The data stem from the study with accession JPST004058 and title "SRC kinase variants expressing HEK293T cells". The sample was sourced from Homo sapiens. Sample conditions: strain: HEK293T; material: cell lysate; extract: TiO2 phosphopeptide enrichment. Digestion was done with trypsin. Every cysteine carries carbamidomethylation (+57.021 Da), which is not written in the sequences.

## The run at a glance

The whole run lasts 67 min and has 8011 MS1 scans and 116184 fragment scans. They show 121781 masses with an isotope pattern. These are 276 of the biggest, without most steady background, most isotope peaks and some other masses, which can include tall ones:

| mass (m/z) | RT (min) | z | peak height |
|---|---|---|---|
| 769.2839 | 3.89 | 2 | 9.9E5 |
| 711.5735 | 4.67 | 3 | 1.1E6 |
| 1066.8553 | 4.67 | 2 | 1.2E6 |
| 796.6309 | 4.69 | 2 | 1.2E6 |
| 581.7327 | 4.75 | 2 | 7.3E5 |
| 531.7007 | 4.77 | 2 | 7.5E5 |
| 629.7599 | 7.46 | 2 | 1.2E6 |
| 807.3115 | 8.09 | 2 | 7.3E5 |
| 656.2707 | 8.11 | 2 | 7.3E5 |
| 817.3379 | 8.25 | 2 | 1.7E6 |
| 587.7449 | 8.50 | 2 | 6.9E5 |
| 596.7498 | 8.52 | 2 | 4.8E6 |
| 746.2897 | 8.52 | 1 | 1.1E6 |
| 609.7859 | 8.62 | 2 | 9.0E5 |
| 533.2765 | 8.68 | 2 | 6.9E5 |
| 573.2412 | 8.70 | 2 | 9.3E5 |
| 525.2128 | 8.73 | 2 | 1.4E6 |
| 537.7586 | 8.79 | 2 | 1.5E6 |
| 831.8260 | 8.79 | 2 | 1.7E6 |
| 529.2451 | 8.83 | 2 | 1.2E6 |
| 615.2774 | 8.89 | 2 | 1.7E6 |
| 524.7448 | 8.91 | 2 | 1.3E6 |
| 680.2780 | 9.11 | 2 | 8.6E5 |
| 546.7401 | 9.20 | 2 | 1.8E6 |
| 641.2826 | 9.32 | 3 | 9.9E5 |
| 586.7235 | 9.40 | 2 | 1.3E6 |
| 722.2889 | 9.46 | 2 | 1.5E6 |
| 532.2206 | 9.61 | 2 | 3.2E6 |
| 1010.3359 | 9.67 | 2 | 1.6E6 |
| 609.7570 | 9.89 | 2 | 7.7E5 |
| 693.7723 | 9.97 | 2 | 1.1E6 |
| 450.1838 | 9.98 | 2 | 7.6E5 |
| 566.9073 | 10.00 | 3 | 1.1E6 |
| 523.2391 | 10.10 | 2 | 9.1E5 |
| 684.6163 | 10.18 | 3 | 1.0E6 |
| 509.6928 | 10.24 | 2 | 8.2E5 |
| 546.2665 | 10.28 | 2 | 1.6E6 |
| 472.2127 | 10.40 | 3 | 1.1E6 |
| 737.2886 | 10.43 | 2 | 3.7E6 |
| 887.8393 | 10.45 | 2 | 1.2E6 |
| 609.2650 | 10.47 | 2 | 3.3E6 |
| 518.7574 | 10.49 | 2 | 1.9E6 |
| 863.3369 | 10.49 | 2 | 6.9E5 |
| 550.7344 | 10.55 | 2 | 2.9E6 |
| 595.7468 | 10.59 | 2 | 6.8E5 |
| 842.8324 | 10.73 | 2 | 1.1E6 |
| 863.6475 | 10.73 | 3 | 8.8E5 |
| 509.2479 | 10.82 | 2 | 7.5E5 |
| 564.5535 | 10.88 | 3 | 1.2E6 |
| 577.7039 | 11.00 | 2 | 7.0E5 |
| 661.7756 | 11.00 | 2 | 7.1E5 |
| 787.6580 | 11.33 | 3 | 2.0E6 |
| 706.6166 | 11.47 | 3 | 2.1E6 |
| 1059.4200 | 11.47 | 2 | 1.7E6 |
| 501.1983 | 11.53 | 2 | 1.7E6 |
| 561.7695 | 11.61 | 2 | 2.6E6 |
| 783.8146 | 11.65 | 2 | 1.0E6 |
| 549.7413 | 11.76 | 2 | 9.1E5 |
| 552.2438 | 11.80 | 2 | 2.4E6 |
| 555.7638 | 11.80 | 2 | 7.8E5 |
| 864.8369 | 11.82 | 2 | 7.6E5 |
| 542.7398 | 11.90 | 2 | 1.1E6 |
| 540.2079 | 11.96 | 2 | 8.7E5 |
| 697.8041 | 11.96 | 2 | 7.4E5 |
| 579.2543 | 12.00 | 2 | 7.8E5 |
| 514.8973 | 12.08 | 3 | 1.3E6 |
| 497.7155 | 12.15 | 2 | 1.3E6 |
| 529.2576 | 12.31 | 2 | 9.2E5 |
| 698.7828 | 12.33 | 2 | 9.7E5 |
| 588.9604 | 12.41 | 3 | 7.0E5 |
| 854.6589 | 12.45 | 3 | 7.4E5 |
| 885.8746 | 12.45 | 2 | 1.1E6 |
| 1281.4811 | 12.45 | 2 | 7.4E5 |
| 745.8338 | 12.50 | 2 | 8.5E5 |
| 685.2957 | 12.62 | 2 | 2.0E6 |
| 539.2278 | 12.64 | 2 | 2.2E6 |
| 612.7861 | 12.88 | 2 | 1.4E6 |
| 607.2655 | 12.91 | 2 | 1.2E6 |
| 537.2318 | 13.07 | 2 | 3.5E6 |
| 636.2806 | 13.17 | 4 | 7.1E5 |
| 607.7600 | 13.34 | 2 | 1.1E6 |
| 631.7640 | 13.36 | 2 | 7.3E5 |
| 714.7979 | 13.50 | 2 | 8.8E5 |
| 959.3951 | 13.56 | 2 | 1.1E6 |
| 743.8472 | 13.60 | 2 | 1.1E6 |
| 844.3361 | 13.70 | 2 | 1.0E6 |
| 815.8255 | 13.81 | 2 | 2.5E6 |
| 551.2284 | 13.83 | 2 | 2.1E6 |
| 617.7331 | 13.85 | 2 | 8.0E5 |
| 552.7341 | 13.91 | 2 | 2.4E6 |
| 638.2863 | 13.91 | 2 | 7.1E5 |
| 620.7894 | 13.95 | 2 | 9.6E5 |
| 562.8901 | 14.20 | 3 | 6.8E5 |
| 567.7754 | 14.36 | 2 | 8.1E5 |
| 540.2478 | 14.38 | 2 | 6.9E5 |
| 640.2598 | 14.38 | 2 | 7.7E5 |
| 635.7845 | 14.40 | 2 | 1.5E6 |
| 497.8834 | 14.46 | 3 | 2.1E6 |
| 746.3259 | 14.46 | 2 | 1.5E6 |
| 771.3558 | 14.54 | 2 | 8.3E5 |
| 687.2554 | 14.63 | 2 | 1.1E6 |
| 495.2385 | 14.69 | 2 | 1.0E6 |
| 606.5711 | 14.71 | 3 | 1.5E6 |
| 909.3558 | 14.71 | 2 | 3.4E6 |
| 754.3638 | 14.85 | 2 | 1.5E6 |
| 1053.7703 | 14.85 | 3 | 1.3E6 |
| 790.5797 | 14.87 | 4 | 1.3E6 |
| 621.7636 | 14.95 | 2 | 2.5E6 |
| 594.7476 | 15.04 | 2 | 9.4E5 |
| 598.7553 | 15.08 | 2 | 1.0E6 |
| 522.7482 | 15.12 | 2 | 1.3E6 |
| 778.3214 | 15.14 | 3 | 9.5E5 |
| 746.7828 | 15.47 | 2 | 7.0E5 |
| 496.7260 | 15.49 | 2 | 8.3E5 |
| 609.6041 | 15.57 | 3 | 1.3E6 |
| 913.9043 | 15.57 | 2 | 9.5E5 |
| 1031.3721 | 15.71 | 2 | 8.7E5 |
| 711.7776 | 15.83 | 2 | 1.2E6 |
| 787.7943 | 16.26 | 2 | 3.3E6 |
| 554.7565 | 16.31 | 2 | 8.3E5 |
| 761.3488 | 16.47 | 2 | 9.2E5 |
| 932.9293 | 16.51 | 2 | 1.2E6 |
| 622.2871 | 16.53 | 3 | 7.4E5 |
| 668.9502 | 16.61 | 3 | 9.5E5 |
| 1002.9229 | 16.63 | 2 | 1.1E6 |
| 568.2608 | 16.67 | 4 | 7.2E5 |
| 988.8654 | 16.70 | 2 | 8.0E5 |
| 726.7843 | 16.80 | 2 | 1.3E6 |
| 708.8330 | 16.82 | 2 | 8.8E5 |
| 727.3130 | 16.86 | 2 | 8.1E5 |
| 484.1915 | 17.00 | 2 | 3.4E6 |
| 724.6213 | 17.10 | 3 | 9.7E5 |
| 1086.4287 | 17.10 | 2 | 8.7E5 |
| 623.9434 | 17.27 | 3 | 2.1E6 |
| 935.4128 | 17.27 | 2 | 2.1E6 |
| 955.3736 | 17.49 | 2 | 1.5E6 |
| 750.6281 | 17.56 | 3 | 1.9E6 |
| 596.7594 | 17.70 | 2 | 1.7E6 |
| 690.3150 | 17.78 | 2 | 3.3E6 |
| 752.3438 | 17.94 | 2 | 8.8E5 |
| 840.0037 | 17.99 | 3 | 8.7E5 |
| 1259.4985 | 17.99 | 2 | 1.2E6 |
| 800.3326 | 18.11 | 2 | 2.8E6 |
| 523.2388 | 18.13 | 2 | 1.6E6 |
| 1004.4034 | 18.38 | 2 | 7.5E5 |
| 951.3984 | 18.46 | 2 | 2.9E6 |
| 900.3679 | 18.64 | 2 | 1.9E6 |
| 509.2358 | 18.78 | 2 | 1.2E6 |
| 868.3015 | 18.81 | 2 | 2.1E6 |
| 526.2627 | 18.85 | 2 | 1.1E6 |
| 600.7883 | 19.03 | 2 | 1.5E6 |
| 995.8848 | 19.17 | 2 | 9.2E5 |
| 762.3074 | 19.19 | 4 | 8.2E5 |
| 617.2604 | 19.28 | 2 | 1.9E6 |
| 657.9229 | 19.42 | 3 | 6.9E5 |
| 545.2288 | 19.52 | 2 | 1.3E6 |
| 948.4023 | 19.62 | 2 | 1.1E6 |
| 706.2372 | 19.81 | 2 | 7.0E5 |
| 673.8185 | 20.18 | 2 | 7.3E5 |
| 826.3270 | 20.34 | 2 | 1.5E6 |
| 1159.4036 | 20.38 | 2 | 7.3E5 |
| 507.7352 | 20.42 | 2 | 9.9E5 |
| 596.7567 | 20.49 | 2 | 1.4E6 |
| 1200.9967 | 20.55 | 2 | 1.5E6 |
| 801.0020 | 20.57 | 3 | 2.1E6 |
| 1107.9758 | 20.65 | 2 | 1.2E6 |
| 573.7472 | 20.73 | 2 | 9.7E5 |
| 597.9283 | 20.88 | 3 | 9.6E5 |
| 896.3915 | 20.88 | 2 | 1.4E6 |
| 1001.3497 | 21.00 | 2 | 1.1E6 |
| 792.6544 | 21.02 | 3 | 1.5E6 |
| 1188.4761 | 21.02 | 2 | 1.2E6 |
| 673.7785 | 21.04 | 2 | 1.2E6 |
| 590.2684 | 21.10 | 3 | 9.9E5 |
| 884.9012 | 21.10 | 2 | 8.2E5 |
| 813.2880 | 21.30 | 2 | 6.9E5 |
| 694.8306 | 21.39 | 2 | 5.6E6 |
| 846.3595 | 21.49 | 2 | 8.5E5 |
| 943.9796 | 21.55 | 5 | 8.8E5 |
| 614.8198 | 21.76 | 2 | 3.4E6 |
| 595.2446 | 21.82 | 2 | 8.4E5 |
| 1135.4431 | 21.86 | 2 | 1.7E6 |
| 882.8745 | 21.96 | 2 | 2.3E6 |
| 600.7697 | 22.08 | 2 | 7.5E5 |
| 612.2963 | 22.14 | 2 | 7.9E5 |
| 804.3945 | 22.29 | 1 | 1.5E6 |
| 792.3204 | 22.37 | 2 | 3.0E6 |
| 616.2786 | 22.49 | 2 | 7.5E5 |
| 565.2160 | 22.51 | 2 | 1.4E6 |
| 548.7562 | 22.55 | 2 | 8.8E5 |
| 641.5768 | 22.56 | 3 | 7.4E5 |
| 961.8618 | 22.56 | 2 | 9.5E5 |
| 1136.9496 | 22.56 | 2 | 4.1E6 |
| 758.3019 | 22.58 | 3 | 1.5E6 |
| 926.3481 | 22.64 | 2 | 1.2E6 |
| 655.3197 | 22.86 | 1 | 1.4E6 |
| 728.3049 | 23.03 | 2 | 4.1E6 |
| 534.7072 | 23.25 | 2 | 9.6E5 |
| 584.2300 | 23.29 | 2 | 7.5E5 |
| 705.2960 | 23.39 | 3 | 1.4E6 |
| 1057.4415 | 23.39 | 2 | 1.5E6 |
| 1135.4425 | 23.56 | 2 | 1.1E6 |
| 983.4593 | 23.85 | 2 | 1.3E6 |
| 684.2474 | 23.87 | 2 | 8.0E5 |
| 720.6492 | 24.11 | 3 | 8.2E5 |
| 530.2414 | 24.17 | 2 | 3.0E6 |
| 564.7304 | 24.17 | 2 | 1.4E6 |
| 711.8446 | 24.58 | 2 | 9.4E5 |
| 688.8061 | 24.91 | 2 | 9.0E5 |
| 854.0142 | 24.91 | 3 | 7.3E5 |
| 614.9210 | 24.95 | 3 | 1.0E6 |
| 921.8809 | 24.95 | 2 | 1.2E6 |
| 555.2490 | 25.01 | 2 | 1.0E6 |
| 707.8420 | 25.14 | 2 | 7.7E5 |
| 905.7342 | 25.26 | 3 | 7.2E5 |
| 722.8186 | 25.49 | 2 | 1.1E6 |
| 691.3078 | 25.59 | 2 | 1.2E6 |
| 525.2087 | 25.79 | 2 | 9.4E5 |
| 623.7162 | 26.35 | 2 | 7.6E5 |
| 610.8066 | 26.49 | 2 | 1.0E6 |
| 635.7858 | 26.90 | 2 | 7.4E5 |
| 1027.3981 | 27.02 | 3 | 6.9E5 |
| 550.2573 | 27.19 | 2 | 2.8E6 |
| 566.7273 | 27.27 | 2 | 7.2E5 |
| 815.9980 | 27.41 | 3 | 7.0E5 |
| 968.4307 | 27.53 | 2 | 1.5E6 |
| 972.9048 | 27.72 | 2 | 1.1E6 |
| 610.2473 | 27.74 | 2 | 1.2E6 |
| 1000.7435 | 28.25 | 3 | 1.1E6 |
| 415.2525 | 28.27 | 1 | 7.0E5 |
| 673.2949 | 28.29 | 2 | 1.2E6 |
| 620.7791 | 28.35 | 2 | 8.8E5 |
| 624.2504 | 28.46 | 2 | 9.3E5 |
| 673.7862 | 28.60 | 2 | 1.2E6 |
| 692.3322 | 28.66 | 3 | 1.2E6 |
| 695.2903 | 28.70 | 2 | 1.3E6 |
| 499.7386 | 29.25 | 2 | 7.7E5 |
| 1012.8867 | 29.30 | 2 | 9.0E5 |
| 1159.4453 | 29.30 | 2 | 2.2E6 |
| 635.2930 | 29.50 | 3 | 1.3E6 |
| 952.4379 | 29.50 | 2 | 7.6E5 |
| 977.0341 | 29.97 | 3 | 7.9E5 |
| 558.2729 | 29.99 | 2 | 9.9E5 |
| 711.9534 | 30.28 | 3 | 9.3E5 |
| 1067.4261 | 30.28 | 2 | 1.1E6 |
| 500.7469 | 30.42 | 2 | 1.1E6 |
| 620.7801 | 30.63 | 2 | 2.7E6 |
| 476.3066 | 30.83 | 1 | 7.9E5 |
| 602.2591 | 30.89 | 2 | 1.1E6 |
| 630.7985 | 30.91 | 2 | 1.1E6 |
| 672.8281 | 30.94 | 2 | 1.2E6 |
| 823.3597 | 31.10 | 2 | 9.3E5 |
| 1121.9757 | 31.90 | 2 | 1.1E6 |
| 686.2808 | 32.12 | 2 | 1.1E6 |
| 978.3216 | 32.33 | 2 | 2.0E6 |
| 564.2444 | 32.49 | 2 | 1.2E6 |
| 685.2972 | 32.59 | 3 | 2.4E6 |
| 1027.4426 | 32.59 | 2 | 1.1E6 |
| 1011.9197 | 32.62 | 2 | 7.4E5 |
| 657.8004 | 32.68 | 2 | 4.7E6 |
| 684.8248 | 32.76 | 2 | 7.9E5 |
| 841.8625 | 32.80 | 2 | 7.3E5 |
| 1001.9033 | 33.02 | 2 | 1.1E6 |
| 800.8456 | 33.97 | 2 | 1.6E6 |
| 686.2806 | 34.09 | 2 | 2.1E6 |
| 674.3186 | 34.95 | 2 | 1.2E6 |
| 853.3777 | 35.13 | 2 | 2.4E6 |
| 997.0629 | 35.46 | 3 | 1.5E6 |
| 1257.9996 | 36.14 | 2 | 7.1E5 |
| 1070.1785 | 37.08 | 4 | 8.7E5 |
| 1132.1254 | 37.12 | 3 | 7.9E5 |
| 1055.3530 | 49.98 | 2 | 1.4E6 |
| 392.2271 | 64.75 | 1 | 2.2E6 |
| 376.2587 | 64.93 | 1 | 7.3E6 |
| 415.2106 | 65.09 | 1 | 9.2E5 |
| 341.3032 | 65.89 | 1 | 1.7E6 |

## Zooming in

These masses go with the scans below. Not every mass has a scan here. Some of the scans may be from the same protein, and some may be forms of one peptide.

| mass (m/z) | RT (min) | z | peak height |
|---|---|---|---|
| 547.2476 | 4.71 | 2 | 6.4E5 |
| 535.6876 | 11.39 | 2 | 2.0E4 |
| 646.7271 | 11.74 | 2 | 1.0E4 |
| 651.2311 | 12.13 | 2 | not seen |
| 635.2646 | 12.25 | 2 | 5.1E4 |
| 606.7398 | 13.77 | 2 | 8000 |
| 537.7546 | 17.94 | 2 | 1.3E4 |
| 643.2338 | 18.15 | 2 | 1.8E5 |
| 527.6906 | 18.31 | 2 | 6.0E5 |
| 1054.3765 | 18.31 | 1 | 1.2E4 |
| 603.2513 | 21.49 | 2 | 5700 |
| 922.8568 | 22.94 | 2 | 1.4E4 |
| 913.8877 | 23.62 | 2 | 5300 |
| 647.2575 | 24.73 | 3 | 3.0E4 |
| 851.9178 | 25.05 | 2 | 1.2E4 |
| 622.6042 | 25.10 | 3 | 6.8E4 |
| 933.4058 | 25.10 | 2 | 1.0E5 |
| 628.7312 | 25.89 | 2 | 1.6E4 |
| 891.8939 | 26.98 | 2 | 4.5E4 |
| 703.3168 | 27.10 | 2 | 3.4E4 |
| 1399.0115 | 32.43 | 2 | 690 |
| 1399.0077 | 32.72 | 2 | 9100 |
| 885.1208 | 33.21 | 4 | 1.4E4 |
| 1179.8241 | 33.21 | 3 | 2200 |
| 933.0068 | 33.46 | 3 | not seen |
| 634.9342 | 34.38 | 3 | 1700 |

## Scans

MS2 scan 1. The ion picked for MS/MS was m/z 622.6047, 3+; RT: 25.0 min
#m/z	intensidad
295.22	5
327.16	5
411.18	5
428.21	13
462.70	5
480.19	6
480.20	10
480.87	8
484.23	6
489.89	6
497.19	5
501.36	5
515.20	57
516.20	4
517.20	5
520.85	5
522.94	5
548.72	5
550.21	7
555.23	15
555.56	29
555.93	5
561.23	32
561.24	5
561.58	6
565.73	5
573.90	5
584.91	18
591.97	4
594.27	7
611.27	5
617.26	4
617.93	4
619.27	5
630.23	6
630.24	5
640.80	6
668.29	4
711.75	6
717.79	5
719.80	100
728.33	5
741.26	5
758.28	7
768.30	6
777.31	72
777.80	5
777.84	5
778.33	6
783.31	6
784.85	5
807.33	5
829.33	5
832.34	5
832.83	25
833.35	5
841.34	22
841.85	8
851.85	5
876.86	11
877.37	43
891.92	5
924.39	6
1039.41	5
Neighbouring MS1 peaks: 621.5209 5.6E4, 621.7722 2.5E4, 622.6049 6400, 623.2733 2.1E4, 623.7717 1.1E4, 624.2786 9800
Sequence: LAQDPY[Phospho]RLAQDPY[Phospho]R, secure, 99%
Fragment ions:
y10²⁺ 719.80
y11²⁺ 777.31
y3 515.20
y12³⁺ 561.23
y12-NH3²⁺ 832.83
y12²⁺ 841.34
y13³⁺ 584.91
b4 428.21
y13²⁺ 876.86
y5 758.28
b6 768.30
b7 924.39
y4 630.23
y5-NH3 741.26
y3-H2O 497.19
b7²⁺ 462.70
y6 829.33
y12-H2O²⁺ 832.34
b4-NH3 411.18

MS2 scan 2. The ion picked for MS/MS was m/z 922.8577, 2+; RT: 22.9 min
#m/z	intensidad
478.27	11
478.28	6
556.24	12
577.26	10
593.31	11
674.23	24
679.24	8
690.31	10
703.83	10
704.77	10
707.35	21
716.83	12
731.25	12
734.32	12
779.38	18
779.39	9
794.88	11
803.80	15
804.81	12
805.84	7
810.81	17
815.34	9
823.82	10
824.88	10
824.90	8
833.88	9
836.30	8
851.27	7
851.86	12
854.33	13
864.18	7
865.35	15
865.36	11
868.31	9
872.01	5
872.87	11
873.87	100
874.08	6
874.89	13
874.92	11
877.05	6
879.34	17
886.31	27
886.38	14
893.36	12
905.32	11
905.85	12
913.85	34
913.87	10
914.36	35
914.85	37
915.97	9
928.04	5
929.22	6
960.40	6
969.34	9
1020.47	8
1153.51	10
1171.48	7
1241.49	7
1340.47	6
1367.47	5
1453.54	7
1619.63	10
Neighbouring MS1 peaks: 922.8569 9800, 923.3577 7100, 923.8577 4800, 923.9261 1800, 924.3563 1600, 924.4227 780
Sequence: HTGPNS[Phospho]PDT[Phospho]ANDGFVR, probable, 85%; alternatively HT[Phospho]GPNSPDT[Phospho]ANDGFVR, outside chance, 15%
Positional isomers that this scan does not fully resolve.
Fragment ions (top candidate):
p-H3PO4²⁺ 873.87
p-H2O²⁺ 913.85
b8 886.31
b6 674.23
y6 707.35
y14²⁺ 803.80
y15²⁺ 854.33
y4 478.27
y5 593.31
y6-NH3 690.31
b8-H2O 868.31
b9-H3PO4 969.34
y10 1171.48

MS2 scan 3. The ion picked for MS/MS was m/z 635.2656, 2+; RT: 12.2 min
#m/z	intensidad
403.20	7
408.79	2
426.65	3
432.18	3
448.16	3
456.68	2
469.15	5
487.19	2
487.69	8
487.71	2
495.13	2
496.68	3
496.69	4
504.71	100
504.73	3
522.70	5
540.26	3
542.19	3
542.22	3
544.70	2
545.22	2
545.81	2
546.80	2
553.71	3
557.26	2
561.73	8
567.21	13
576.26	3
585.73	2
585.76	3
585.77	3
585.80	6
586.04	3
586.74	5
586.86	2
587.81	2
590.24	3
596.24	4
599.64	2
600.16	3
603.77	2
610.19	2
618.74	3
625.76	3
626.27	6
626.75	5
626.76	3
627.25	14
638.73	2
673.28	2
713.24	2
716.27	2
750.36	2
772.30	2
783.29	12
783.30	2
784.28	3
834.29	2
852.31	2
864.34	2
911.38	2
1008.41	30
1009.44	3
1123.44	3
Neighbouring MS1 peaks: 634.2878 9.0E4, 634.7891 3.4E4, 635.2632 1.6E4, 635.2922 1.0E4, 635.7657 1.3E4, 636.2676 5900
Sequence: FNPQY[Phospho]HNNR, secure, 99%
Fragment ions:
y7²⁺ 504.71
y7 1008.41
y5 783.29
y8²⁺ 561.73
y3 403.20
p-NH3²⁺ 626.75
y4 540.26
b5-NH3 713.24
internal-PQY[Phospho]HNN 834.29

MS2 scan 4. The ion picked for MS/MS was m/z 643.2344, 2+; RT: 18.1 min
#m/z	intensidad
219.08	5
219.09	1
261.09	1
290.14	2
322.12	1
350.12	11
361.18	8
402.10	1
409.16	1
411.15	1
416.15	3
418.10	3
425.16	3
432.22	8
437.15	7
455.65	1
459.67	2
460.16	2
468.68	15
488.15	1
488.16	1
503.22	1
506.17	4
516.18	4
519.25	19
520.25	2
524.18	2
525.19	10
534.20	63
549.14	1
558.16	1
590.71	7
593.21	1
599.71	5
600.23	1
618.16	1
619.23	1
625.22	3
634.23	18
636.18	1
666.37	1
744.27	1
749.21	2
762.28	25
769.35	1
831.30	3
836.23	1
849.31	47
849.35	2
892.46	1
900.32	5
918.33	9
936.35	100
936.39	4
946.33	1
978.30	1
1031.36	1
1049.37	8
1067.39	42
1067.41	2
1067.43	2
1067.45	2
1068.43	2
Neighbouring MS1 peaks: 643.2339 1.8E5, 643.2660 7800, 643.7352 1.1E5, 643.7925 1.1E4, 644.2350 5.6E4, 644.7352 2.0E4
Sequence: SMMSSY[Phospho]SAADR, secure, 99%
Fragment ions:
y8 936.35
y9²⁺ 534.20
y7 849.31
y9 1067.39
y6 762.28
y5 519.25
p-H2O²⁺ 634.23
y8²⁺ 468.68
b3 350.12
y9-H2O²⁺ 525.19
y8-H2O 918.33
y4 432.22
y9-H2O 1049.37
y3 361.18
y10-H2O²⁺ 590.71
b4 437.15
b2 219.08
y10²⁺ 599.71
b5-H2O 506.17
y7²⁺ 425.16
y7-H2O 831.30
internal-SSY[Phospho] 418.10
y7-H2O²⁺ 416.15
y8-H2O²⁺ 459.67
b6-H2O 749.21
y2 290.14
y8-NH3²⁺ 460.16
b5 524.18
y6-H2O 744.27
a4 409.16
b7-H2O 836.23
internal-MSSY[Phospho] 549.14
a3 322.12
internal-Y[Phospho]SA 402.10
b9-H2O 978.30

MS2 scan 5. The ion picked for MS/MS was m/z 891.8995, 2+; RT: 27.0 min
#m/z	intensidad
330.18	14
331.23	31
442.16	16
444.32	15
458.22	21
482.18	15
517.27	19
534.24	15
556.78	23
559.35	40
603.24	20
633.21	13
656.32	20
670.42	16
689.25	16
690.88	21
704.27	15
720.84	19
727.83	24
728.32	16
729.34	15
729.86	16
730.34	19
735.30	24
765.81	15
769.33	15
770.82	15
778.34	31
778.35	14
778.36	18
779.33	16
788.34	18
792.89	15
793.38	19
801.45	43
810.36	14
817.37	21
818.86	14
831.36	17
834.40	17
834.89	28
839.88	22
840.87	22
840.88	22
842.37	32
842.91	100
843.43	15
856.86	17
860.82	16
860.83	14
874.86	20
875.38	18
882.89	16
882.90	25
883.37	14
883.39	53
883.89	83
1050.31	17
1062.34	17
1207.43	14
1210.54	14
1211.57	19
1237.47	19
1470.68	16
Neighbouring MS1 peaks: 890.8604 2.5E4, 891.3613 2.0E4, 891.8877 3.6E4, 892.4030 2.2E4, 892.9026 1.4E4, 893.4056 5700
Sequence: NLTEDNS[Phospho]QNQDLIAK, probable, 95%
Fragment ions:
p-H3PO4²⁺ 842.91
p-NH3²⁺ 883.39
y7 801.45
y5 559.35
y13²⁺ 778.34
y3 331.23
p-H2O²⁺ 882.90
y10-H3PO4²⁺ 556.78
b4 458.22
y4 444.32
y13-H2O²⁺ 769.33
y13-H3PO4²⁺ 729.34
y10 1210.54
b10-NH3 1207.43

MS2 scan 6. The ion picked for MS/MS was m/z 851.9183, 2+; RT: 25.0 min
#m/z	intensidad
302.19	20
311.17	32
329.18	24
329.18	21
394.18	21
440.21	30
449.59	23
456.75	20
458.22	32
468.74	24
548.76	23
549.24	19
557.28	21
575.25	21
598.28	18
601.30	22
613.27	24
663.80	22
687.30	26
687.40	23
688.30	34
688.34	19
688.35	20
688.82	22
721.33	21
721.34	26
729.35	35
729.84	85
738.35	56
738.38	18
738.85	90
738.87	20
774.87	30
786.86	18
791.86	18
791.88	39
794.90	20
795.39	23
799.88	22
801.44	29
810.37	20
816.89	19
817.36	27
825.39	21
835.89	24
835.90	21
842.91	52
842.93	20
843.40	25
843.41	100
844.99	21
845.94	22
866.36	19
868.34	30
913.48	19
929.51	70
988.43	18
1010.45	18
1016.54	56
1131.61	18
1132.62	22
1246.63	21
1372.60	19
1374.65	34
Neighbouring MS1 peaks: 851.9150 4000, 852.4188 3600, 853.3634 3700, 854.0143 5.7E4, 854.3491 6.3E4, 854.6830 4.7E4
Against scan 5, this peptide measures about 79.96 Da lighter. Shared peaks include scan 5's b4 and y7. Shifted by that mass, divided by the ion's charge: that scan's y13²⁺ to 738.35.
Sequence: NLTEDNSQNQDLIAK, secure, 99%
Fragment ions:
p-H2O²⁺+i 843.41
y13²⁺+i 738.85
y13-NH3²⁺ 729.84
y8 929.51
y9 1016.54
y13²⁺ 738.35
p-H2O²⁺ 842.91
y13-H2O²⁺ 729.35
y12 1374.65
b3-H2O 311.17
b4 458.22
b4-H2O 440.21
y7 801.44
b6 687.30
p-NH3²⁺ 843.40
y6 687.40
y14²⁺+i 795.39
b3 329.18
y10-NH3²⁺ 557.28
y14²⁺ 794.90
b12 1372.60

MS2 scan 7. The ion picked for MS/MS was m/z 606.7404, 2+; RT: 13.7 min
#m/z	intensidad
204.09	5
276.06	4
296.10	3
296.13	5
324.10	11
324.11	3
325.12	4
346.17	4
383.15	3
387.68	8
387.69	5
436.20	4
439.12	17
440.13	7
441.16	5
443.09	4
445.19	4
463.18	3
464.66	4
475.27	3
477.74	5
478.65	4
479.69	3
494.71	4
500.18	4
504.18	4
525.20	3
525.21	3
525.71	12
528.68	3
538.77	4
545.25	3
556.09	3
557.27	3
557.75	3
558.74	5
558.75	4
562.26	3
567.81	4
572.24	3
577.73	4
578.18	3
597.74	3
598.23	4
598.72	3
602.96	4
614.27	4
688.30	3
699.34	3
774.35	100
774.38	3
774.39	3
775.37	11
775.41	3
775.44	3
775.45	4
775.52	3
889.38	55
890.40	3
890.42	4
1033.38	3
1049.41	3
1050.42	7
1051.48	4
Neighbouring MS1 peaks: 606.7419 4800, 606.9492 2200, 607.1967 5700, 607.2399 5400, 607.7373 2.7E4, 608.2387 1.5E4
Sequence: YCDPDSYHR, secure, 98%
Fragment ions:
y6 774.35
y7 889.38
b3 439.12
b2 324.10
y6²⁺ 387.68
y7²⁺ 445.19
p-NH3²⁺ 598.23
a2 296.10
y8²⁺ 525.21
p-H2O²⁺ 597.74
y8 1049.41
y4-NH3 545.25
y4 562.26
internal-PDSY 463.18

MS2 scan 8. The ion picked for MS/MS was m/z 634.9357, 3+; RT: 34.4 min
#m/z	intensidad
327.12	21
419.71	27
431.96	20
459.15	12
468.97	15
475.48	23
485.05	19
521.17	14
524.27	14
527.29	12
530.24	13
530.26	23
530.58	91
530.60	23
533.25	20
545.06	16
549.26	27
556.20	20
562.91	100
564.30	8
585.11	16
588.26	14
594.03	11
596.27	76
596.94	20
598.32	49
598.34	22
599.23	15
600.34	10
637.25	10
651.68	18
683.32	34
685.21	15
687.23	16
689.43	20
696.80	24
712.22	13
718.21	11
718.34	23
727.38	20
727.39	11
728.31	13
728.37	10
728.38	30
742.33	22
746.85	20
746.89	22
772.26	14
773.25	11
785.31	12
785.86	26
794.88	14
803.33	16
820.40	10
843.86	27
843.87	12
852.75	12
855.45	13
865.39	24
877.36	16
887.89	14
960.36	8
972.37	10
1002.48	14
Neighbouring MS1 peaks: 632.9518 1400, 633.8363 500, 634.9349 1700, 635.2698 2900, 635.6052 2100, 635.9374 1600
Sequence: ESPGS[Phospho]SEFFQEAVSHGK, favoured, 65%; alternatively ES[Phospho]PGSSEFFQEAVSHGK, outside chance, 20%; alternatively ESPGSS[Phospho]EFFQEAVSHGK, outside chance, 5%
Positional isomers that this scan does not fully resolve.
Fragment ions (top candidate):
y15³⁺ 562.91
y6 598.32
y12²⁺ 683.32
y15²⁺ 843.86
y8-NH3²⁺ 419.71
y7 727.38
b8-H3PO4 803.33
y9 1002.48
y15-H3PO4²⁺ 794.88
y8 855.45
y5 527.29

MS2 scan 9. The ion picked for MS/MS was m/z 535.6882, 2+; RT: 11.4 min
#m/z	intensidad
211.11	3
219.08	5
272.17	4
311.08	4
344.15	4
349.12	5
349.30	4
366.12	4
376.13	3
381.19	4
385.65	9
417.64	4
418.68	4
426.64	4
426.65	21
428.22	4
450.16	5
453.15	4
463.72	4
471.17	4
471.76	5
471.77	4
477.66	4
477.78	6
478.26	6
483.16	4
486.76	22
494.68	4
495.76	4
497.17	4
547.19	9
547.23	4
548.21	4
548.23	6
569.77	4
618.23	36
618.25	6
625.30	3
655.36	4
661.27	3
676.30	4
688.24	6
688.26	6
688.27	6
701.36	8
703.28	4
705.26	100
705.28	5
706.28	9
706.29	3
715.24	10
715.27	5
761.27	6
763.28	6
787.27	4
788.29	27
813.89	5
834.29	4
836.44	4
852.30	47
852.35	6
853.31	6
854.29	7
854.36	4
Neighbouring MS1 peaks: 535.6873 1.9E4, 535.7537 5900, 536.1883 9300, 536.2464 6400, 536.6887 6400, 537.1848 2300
Sequence: SMM[Oxidation]SAY[Phospho]ER, secure, 99%
Fragment ions:
y5 705.26
y6 852.30
y4 618.23
y6-CH4SO 788.29
y6²⁺ 426.65
y3 547.19
y5-NH3 688.24
y6-H2O²⁺ 417.64
b4 453.15
b3 366.12
y7-H2O²⁺ 483.16
y6-H2O 834.29

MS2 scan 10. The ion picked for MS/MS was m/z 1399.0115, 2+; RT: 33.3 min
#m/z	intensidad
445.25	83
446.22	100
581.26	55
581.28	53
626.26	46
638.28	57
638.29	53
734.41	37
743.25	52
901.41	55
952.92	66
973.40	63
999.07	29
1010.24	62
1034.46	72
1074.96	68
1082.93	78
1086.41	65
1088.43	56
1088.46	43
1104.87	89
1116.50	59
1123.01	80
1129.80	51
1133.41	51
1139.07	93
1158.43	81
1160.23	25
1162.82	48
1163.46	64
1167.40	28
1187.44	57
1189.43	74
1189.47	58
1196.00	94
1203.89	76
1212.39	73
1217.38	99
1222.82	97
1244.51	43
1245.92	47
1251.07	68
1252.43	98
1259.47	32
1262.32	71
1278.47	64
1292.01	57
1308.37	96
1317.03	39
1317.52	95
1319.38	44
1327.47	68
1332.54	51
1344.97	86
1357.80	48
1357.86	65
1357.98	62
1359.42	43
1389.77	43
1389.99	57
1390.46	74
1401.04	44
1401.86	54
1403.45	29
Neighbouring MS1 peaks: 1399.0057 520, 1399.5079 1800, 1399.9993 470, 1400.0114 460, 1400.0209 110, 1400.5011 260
Sequence: GAYGGGYGGYDDYNGYNDGY[Phospho]GFGSDR, outside chance, 20%; alternatively GAYGGGYGGYDDY[Phospho]NGYNDGYGFGSDR, outside chance, 15%; alternatively GAYGGGYGGYDDYNGY[Phospho]NDGYGFGSDR, outside chance, 15%; alternatively GAYGGGYGGYDDYNGYNDGYGFGS[Phospho]DR, outside chance, 10%
Positional isomers that this scan does not fully resolve.
Fragment ions (top candidate):
b13-H2O 1278.47
y21-H2O²⁺ 1187.44
p-H2O²⁺ 1389.99
y5 581.26
y6 638.29
b12 1133.41
b7 626.26
y10 1167.40

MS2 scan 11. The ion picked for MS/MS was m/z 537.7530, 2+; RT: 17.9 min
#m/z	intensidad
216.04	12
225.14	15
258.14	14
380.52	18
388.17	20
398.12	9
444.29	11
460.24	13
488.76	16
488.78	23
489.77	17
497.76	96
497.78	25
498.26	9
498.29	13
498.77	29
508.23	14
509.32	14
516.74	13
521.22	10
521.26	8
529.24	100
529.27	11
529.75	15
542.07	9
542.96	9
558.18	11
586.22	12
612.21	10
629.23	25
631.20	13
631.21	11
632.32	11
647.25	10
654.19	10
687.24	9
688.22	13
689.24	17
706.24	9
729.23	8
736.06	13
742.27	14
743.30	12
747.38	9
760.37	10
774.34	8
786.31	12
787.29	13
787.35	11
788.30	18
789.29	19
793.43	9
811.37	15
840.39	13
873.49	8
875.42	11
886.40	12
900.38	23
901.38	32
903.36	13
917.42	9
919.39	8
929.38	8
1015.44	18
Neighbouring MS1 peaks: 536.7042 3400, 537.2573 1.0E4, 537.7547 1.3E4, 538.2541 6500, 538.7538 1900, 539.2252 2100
Sequence: RACY[Phospho]GVLR, secure, 98%
Fragment ions:
p-NH3²⁺ 529.24
b7 900.38
b3 388.17
p-H3PO4²⁺ 488.76
b6 787.29
b5 688.22
Imm-Y(ph) 216.04
y4 444.29
b4 631.21

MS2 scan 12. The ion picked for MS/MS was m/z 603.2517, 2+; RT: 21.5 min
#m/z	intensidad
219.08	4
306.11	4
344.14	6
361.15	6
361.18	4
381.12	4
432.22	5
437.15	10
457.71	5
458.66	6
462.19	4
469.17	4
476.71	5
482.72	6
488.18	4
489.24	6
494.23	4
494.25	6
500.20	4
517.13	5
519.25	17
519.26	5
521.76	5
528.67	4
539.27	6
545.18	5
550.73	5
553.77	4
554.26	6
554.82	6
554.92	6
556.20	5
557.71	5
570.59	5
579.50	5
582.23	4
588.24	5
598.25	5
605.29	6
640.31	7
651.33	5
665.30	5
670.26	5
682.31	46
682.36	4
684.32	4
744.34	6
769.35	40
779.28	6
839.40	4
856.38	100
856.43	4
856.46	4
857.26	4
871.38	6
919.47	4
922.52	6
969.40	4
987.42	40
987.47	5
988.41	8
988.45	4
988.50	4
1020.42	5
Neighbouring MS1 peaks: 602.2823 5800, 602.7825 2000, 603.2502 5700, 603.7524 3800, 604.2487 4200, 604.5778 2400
Compared with scan 4, the neutral mass is about 79.97 Da lighter. The peaks in common include scan 4's b2, b4, y3, y4 and y5. Shifted by that mass: that scan's y6 to 682.31, y7 to 769.35, y8 to 856.38, y9 to 987.42.
Sequence: SMMSSYSAADR, secure, 99%
Fragment ions:
y8 856.38
y6 682.31
y9 987.42
y7 769.35
y5 519.25
b4 437.15
y10-H2O²⁺ 550.73
y6-NH3 665.30
y4 432.22
b2 219.08
y3 361.18
y9-H2O 969.40
internal-MSS 306.11

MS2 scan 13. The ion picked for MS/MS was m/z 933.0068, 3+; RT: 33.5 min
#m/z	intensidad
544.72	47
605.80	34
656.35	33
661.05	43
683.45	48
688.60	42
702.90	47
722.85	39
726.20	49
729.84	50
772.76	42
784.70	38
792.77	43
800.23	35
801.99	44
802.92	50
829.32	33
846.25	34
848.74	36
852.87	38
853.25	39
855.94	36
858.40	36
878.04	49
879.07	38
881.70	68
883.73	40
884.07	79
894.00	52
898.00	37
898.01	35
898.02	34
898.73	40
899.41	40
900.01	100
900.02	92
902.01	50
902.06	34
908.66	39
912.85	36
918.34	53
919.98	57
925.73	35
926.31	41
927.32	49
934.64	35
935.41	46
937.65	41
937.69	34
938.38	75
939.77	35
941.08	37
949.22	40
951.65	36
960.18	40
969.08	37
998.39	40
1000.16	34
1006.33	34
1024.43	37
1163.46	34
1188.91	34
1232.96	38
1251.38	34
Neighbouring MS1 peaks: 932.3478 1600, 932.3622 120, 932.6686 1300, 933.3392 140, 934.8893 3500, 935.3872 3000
Sequence: GAYGGGYGGYDDYNGYNDGY[Phospho]GFGSDR, outside chance, 25%; alternatively GAYGGGYGGYDDYNGY[Phospho]NDGYGFGSDR, outside chance, 15%; alternatively GAYGGGY[Phospho]GGYDDYNGYNDGYGFGSDR, outside chance, 5%
Positional isomers that this scan does not fully resolve.
Fragment ions (top candidate):
p-NH3³⁺ 927.32

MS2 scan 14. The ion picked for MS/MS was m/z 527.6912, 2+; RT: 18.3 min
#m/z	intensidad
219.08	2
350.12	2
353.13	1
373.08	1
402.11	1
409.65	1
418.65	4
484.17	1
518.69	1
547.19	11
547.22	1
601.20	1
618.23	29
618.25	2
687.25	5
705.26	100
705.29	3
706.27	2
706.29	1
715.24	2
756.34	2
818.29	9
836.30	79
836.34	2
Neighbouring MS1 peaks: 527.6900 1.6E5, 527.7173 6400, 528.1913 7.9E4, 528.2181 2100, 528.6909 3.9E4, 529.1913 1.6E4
Relative to scan 9, this peptide measures about 15.99 Da lighter. Shared peaks include that scan's y3, y4 and y5. Shifted by that mass, divided by the ion's charge: that scan's b3 to 350.12, y6 to 836.30, y6²⁺ to 418.65.
Sequence: SMMSAY[Phospho]ER, secure, 99%
Fragment ions:
y5 705.26
y6 836.30
y4 618.23
y3 547.19
y6-H2O 818.29
y5-H2O 687.25
y6²⁺ 418.65
b3 350.12
b2 219.08
y4-NH3 601.20
y7²⁺ 484.17
y6-H2O²⁺ 409.65
internal-Y[Phospho]E 373.08
y5²⁺ 353.13
internal-SAY[Phospho] 402.11

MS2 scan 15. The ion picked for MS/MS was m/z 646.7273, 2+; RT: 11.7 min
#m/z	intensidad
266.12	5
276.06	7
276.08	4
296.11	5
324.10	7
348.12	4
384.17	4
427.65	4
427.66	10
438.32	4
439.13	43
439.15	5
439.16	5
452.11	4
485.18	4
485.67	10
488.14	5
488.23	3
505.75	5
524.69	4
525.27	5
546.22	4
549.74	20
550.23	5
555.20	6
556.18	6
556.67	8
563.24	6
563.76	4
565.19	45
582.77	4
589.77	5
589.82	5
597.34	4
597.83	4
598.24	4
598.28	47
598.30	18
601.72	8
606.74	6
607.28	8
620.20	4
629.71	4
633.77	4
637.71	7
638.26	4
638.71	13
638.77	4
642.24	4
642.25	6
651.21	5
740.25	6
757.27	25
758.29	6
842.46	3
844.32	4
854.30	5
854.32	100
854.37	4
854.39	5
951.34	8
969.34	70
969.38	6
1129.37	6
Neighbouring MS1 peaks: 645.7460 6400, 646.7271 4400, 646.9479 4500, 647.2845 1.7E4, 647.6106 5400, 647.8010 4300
Compared with scan 7, this peptide measures about 79.97 Da heavier. The peaks in common include scan 7's b2 and b3. Moved by the same mass, divided by the ion's charge: that scan's y4 to 642.24, y6 to 854.32, y6²⁺ to 427.66, y7 to 969.34, y7²⁺ to 485.18.
Sequence: YCDPDSY[Phospho]HR, secure, 99%
Fragment ions:
y6 854.32
y7 969.34
y8²⁺ 565.19
b3 439.13
y5 757.27
y6²⁺ 427.66
y8-NH3²⁺ 556.67
y7-H2O 951.34
p-H2O²⁺ 637.71
b2 324.10
y5-NH3 740.25
y3 555.20
y8 1129.37
y8-H2O²⁺ 556.18
internal-CDPD 488.14
b5 651.21
a2 296.11
y4 642.24
y7²⁺ 485.18

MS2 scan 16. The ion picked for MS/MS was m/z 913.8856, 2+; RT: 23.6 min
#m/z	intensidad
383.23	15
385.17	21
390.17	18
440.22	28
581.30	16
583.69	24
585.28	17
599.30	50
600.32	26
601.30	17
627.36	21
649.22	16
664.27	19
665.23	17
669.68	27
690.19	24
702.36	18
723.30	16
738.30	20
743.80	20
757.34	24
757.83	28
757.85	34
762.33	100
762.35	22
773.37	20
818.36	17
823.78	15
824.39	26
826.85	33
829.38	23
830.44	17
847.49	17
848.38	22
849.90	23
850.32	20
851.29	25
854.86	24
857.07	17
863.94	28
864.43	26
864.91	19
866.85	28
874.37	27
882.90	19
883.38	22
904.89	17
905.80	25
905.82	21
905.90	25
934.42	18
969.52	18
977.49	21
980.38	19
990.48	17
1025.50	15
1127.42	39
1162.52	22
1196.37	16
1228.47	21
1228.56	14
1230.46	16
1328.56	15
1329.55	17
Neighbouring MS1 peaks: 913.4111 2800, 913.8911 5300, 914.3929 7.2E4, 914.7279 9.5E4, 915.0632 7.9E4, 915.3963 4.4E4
Sequence: SSEPVVTM[Oxidation]SVEY[Phospho]QM[Oxidation]K, secure, 99%
Fragment ions:
y12²⁺ 762.33
b6 599.30
y8 1127.42
y13²⁺ 826.85
b8-H2O 829.38
b11 1162.52
y9 1228.47
y10²⁺ 664.27
y7 980.38
b9 934.42
p-H2O²⁺ 904.89
y4 665.23
b6-H2O 581.30

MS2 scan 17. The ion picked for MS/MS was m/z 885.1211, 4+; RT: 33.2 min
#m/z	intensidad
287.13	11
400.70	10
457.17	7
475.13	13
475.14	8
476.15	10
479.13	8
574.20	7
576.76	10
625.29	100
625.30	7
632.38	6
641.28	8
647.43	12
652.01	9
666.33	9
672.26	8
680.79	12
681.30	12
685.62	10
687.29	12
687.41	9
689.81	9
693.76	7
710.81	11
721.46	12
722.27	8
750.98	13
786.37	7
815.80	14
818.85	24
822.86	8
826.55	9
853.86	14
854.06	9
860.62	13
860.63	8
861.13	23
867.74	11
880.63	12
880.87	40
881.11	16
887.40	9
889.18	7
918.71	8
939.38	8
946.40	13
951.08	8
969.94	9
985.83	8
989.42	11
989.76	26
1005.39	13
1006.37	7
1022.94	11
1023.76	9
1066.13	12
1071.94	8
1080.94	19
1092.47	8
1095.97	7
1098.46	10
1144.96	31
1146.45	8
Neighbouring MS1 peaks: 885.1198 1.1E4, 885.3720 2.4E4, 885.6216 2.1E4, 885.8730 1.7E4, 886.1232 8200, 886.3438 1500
Sequence: EDDDVIVNKPHVS[Phospho]DEEEEEPPFY[Phospho]HHPFK, probable, 90%
Fragment ions:
y9²⁺ 625.29
p-NH3⁴⁺ 880.87
b19²⁺ 1144.96
y12²⁺ 818.85
b4 475.13
p-H3PO4⁴⁺ 860.62
y15²⁺ 1005.39
b6 687.29
y10-NH3²⁺ 681.30
p-H2O⁴⁺ 880.63
y10-H2O²⁺ 680.79
y8²⁺ 576.76
y26³⁺ 1098.46
y10²⁺ 689.81
internal-PPFY[Phospho]H 722.27
y14-NH3²⁺ 939.38
y22³⁺ 951.08
b18-NH3²⁺ 1071.94
b19-H3PO4²⁺ 1095.97
b5 574.20

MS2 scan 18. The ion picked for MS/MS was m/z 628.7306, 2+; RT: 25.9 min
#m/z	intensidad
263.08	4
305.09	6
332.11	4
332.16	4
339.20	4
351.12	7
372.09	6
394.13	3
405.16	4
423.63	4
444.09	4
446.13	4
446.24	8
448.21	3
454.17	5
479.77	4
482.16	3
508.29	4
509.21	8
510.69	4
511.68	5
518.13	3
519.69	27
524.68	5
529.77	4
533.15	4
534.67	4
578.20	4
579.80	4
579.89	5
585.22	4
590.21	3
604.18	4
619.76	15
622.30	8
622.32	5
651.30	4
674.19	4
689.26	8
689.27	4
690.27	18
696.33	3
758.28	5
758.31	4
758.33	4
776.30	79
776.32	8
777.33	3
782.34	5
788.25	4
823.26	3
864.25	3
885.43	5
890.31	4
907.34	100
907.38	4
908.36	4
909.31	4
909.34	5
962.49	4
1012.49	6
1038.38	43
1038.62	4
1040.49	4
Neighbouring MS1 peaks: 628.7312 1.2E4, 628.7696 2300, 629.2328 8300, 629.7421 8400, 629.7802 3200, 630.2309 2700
Sequence: SMMMSY[Phospho]AAER, secure, 99%
Fragment ions:
y7 907.34
y6 776.30
y8 1038.38
y8²⁺ 519.69
y4 446.24
y6-H2O 758.28
y7²⁺ 454.17
y5 689.27
y8-H2O²⁺ 510.69
y7-NH3 890.31
b3-H2O 332.11
y9²⁺ 585.22
internal-MSY[Phospho]A 533.15
b7-H2O 864.25
internal-MMM 394.13

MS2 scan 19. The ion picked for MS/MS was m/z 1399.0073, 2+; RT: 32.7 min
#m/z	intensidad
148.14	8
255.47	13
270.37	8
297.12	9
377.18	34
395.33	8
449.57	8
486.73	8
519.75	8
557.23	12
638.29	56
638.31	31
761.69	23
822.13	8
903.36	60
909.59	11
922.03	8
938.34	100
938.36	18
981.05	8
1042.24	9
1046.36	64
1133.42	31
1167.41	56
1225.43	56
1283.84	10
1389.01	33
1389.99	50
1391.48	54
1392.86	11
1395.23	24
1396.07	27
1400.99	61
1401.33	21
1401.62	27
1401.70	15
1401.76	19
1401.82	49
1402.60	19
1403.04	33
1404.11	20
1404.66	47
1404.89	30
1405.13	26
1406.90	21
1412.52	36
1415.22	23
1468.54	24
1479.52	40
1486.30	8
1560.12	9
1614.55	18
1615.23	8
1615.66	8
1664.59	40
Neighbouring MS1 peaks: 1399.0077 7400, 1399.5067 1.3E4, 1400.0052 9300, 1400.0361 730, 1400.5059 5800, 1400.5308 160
Sequence: GAYGGGYGGYDDYNGYNDGY[Phospho]GFGSDR, uncertain, 60%
Fragment ions:
y8 938.34
b10 903.36
y6 638.29
y10 1167.41
p-H2O²⁺ 1389.99
y14 1664.59
y3 377.18
b12 1133.42

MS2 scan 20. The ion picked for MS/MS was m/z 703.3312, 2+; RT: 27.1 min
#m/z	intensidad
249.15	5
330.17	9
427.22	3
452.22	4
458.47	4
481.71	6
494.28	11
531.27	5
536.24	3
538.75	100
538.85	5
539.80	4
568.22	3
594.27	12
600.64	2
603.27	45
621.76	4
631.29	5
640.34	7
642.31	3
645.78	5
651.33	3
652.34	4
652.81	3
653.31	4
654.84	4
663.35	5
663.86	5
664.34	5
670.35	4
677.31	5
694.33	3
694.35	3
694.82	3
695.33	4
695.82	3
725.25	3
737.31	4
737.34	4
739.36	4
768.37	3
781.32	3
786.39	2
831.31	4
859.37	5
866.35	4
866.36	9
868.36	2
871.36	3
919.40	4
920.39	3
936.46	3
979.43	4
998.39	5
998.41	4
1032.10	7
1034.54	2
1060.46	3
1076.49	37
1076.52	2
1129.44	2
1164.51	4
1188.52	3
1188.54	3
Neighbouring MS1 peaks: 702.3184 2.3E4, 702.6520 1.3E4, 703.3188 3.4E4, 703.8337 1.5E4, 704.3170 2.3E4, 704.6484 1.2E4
Sequence: TVEPLEY[Phospho]YRR, favoured, 65%; alternatively TVEPLEYY[Phospho]RR, outside chance, 35%
Positional isomers that this scan does not fully resolve.
Fragment ions (top candidate):
y7²⁺ 538.75
y8²⁺ 603.27
y7 1076.49
y8-H2O²⁺ 594.27
y3 494.28
b3 330.17
y5 866.36
y6-NH3²⁺ 481.71
y9²⁺+i 653.31
y6 979.43
y4 737.31
y9²⁺ 652.81
y8-NH3 1188.52
p-H2O²⁺ 694.33
p-NH3²⁺ 694.82
b6-H2O 651.33
b4 427.22

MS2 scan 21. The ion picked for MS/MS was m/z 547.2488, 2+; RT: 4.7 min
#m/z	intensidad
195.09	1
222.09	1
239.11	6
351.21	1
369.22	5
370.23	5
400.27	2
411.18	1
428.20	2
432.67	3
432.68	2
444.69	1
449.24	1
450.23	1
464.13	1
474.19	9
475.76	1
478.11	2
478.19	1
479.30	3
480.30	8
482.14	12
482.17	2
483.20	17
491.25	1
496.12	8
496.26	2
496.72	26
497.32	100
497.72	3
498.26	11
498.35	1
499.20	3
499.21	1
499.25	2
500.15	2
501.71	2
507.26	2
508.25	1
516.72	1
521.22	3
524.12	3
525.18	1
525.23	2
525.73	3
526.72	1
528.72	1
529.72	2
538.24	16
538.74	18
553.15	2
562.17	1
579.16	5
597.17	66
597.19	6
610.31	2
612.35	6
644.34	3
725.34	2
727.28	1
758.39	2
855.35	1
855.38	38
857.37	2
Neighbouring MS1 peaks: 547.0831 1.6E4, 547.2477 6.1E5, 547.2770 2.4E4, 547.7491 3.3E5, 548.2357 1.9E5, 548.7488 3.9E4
Sequence: THY[Phospho]DPPRK, secure, 99%
Fragment ions:
y4 497.32
b4 597.17
y6 855.38
y7²⁺ 496.72
p-NH3²⁺ 538.74
p-H2O²⁺ 538.24
b3 482.14
p-H3PO4²⁺ 498.26
b7²⁺ 474.19
internal-HY[Phospho]D 496.12
y4-NH3 480.30
b2 239.11
y5 612.35
b4-H2O 579.16
y4-H2O 479.30
y3 400.27
y6²⁺ 428.20
internal-PPR 351.21
b3-H2O 464.13

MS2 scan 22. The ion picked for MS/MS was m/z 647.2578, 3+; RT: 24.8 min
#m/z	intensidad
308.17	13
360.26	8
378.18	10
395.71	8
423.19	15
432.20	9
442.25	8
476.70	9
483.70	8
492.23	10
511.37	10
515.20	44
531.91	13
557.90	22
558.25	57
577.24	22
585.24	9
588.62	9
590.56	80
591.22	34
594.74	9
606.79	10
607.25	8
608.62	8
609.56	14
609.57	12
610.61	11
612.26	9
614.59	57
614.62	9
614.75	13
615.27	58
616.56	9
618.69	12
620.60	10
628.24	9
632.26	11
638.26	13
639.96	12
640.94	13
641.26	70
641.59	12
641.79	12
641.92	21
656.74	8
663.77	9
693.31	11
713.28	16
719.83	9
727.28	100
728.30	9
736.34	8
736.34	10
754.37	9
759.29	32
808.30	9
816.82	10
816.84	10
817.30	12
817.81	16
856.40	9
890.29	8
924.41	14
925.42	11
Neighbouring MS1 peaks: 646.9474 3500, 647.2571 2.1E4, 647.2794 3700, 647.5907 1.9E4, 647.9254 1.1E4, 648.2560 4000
Sequence: LGHDPY[Phospho]RLT[Phospho]PDPY[Phospho]R, uncertain, 55%
Fragment ions:
y5 727.28
y12³⁺ 590.56
b9-H3PO4²⁺ 558.25
p-H3PO4³⁺ 614.59
y3 515.20
y10²⁺ 759.29
p-NH3³⁺+i 641.92
b11²⁺ 713.28
b3 308.17
y13³⁺ 609.57
p-NH3³⁺ 641.59
b10-H3PO4²⁺ 606.79
b9²⁺ 607.25
y6-H2O 890.29

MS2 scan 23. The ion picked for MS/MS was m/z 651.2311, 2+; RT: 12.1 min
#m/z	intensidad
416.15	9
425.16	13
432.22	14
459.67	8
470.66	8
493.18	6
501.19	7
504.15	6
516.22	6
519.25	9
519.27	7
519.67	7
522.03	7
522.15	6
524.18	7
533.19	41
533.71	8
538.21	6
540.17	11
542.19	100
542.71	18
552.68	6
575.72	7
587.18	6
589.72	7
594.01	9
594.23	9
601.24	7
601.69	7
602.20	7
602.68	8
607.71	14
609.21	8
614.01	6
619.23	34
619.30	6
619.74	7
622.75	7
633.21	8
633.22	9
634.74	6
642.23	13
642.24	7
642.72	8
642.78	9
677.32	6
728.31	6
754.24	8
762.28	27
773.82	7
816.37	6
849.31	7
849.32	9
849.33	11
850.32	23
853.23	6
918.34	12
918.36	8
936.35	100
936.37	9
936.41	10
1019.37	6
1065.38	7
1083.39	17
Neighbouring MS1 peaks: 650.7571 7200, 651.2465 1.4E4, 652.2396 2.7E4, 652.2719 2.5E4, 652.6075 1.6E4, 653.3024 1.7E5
Compared with scan 4, the neutral mass is about 15.99 Da heavier. Recurring here: scan 4's y4, y5, y6, y7, y7²⁺ and y8. Shifted by that mass, divided by the ion's charge: scan 4's b5 to 540.17, y9 to 1083.39, y9²⁺ to 542.19, y10²⁺ to 607.71.
Sequence: SMM[Oxidation]SSY[Phospho]SAADR, secure, 99%
Fragment ions:
y8 936.35
y9²⁺ 542.19
y9-H2O²⁺ 533.19
p-CH4SO²⁺ 619.23
y6 762.28
y9 1083.39
y10²⁺ 607.71
y4 432.22
p-H2O²⁺ 642.23
y7²⁺ 425.16
y8-H2O 918.34
b5 540.17
y7-H2O²⁺ 416.15
y5 519.25
p-NH3²⁺ 642.72
y8-H2O²⁺ 459.67
y7 849.31
y9-H2O 1065.38
y10-CH4SO²⁺ 575.72

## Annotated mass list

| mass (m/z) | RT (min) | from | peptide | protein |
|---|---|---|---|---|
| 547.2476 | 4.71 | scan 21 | THY[Phospho]DPPRK | HNRNPH1 (or a close relative) |
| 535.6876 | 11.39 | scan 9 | SMM[Oxidation]SAY[Phospho]ER | SON |
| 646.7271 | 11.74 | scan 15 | YCDPDSY[Phospho]HR | U2AF2 |
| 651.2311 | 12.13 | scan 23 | SMM[Oxidation]SSY[Phospho]SAADR | SON |
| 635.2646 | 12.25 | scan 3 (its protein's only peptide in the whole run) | FNPQY[Phospho]HNNR | SPATS2L (rests on one peptide) |
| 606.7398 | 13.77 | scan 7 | YCDPDSYHR | U2AF2 |
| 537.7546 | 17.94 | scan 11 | RACY[Phospho]GVLR | RPS3 |
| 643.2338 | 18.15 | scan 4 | SMMSSY[Phospho]SAADR | SON |
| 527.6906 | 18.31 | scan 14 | SMMSAY[Phospho]ER | SON |
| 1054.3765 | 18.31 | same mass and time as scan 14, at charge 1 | SMMSAY[Phospho]ER | SON |
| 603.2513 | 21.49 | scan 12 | SMMSSYSAADR | SON |
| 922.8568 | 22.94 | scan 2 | HTGPNS[Phospho]PDT[Phospho]ANDGFVR (site uncertain) | HNRNPH1 (or a close relative) |
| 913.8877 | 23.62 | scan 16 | SSEPVVTM[Oxidation]SVEY[Phospho]QM[Oxidation]K | SON |
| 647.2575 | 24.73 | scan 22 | LGHDPY[Phospho]RLT[Phospho]PDPY[Phospho]R (uncertain) | SON, if the peptide is right |
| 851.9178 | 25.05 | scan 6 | NLTEDNSQNQDLIAK | ATXN10 |
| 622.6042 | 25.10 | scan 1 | LAQDPY[Phospho]RLAQDPY[Phospho]R | SON |
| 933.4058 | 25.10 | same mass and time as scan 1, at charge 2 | LAQDPY[Phospho]RLAQDPY[Phospho]R | SON |
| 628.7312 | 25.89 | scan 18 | SMMMSY[Phospho]AAER | SON |
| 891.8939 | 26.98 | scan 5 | NLTEDNS[Phospho]QNQDLIAK | ATXN10 |
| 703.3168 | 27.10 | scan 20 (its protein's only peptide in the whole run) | TVEPLEY[Phospho]YRR (site uncertain) | EXOSC8 (rests on one peptide) |
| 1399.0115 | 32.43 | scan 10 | GAYGGGYGGYDDYNGYNDGY[Phospho]GFGSDR (only a guess) | HNRNPH1, if the peptide is right |
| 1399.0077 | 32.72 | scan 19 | GAYGGGYGGYDDYNGYNDGY[Phospho]GFGSDR (uncertain) | HNRNPH1, if the peptide is right |
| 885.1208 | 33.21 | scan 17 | EDDDVIVNKPHVS[Phospho]DEEEEEPPFY[Phospho]HHPFK | SON |
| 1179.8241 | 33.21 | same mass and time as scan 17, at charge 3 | EDDDVIVNKPHVS[Phospho]DEEEEEPPFY[Phospho]HHPFK | SON |
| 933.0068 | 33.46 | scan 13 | GAYGGGYGGYDDYNGYNDGY[Phospho]GFGSDR (only a guess) | HNRNPH1, if the peptide is right |
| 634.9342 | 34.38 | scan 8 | ESPGS[Phospho]SEFFQEAVSHGK (site uncertain) | MIER1 |

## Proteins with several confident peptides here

- Scans 1, 4, 9, 12, 14, 16, 17, 18 and 23: 6 peptides of Protein SON (SON, P18583). These scans cover residues 259-273, 916-929, 998-1007, 1032-1039, 1091-1101 and 2117-2144 of its 2426 residues. Scan 22 may belong here too.
- Scans 2 and 21: 2 peptides of Heterogeneous nuclear ribonucleoprotein H (HNRNPH1, P31943). These scans cover residues 99-114 and 193-200 of its 449 residues. Each could also come from a close relative. Scans 10, 13 and 19 may belong here too.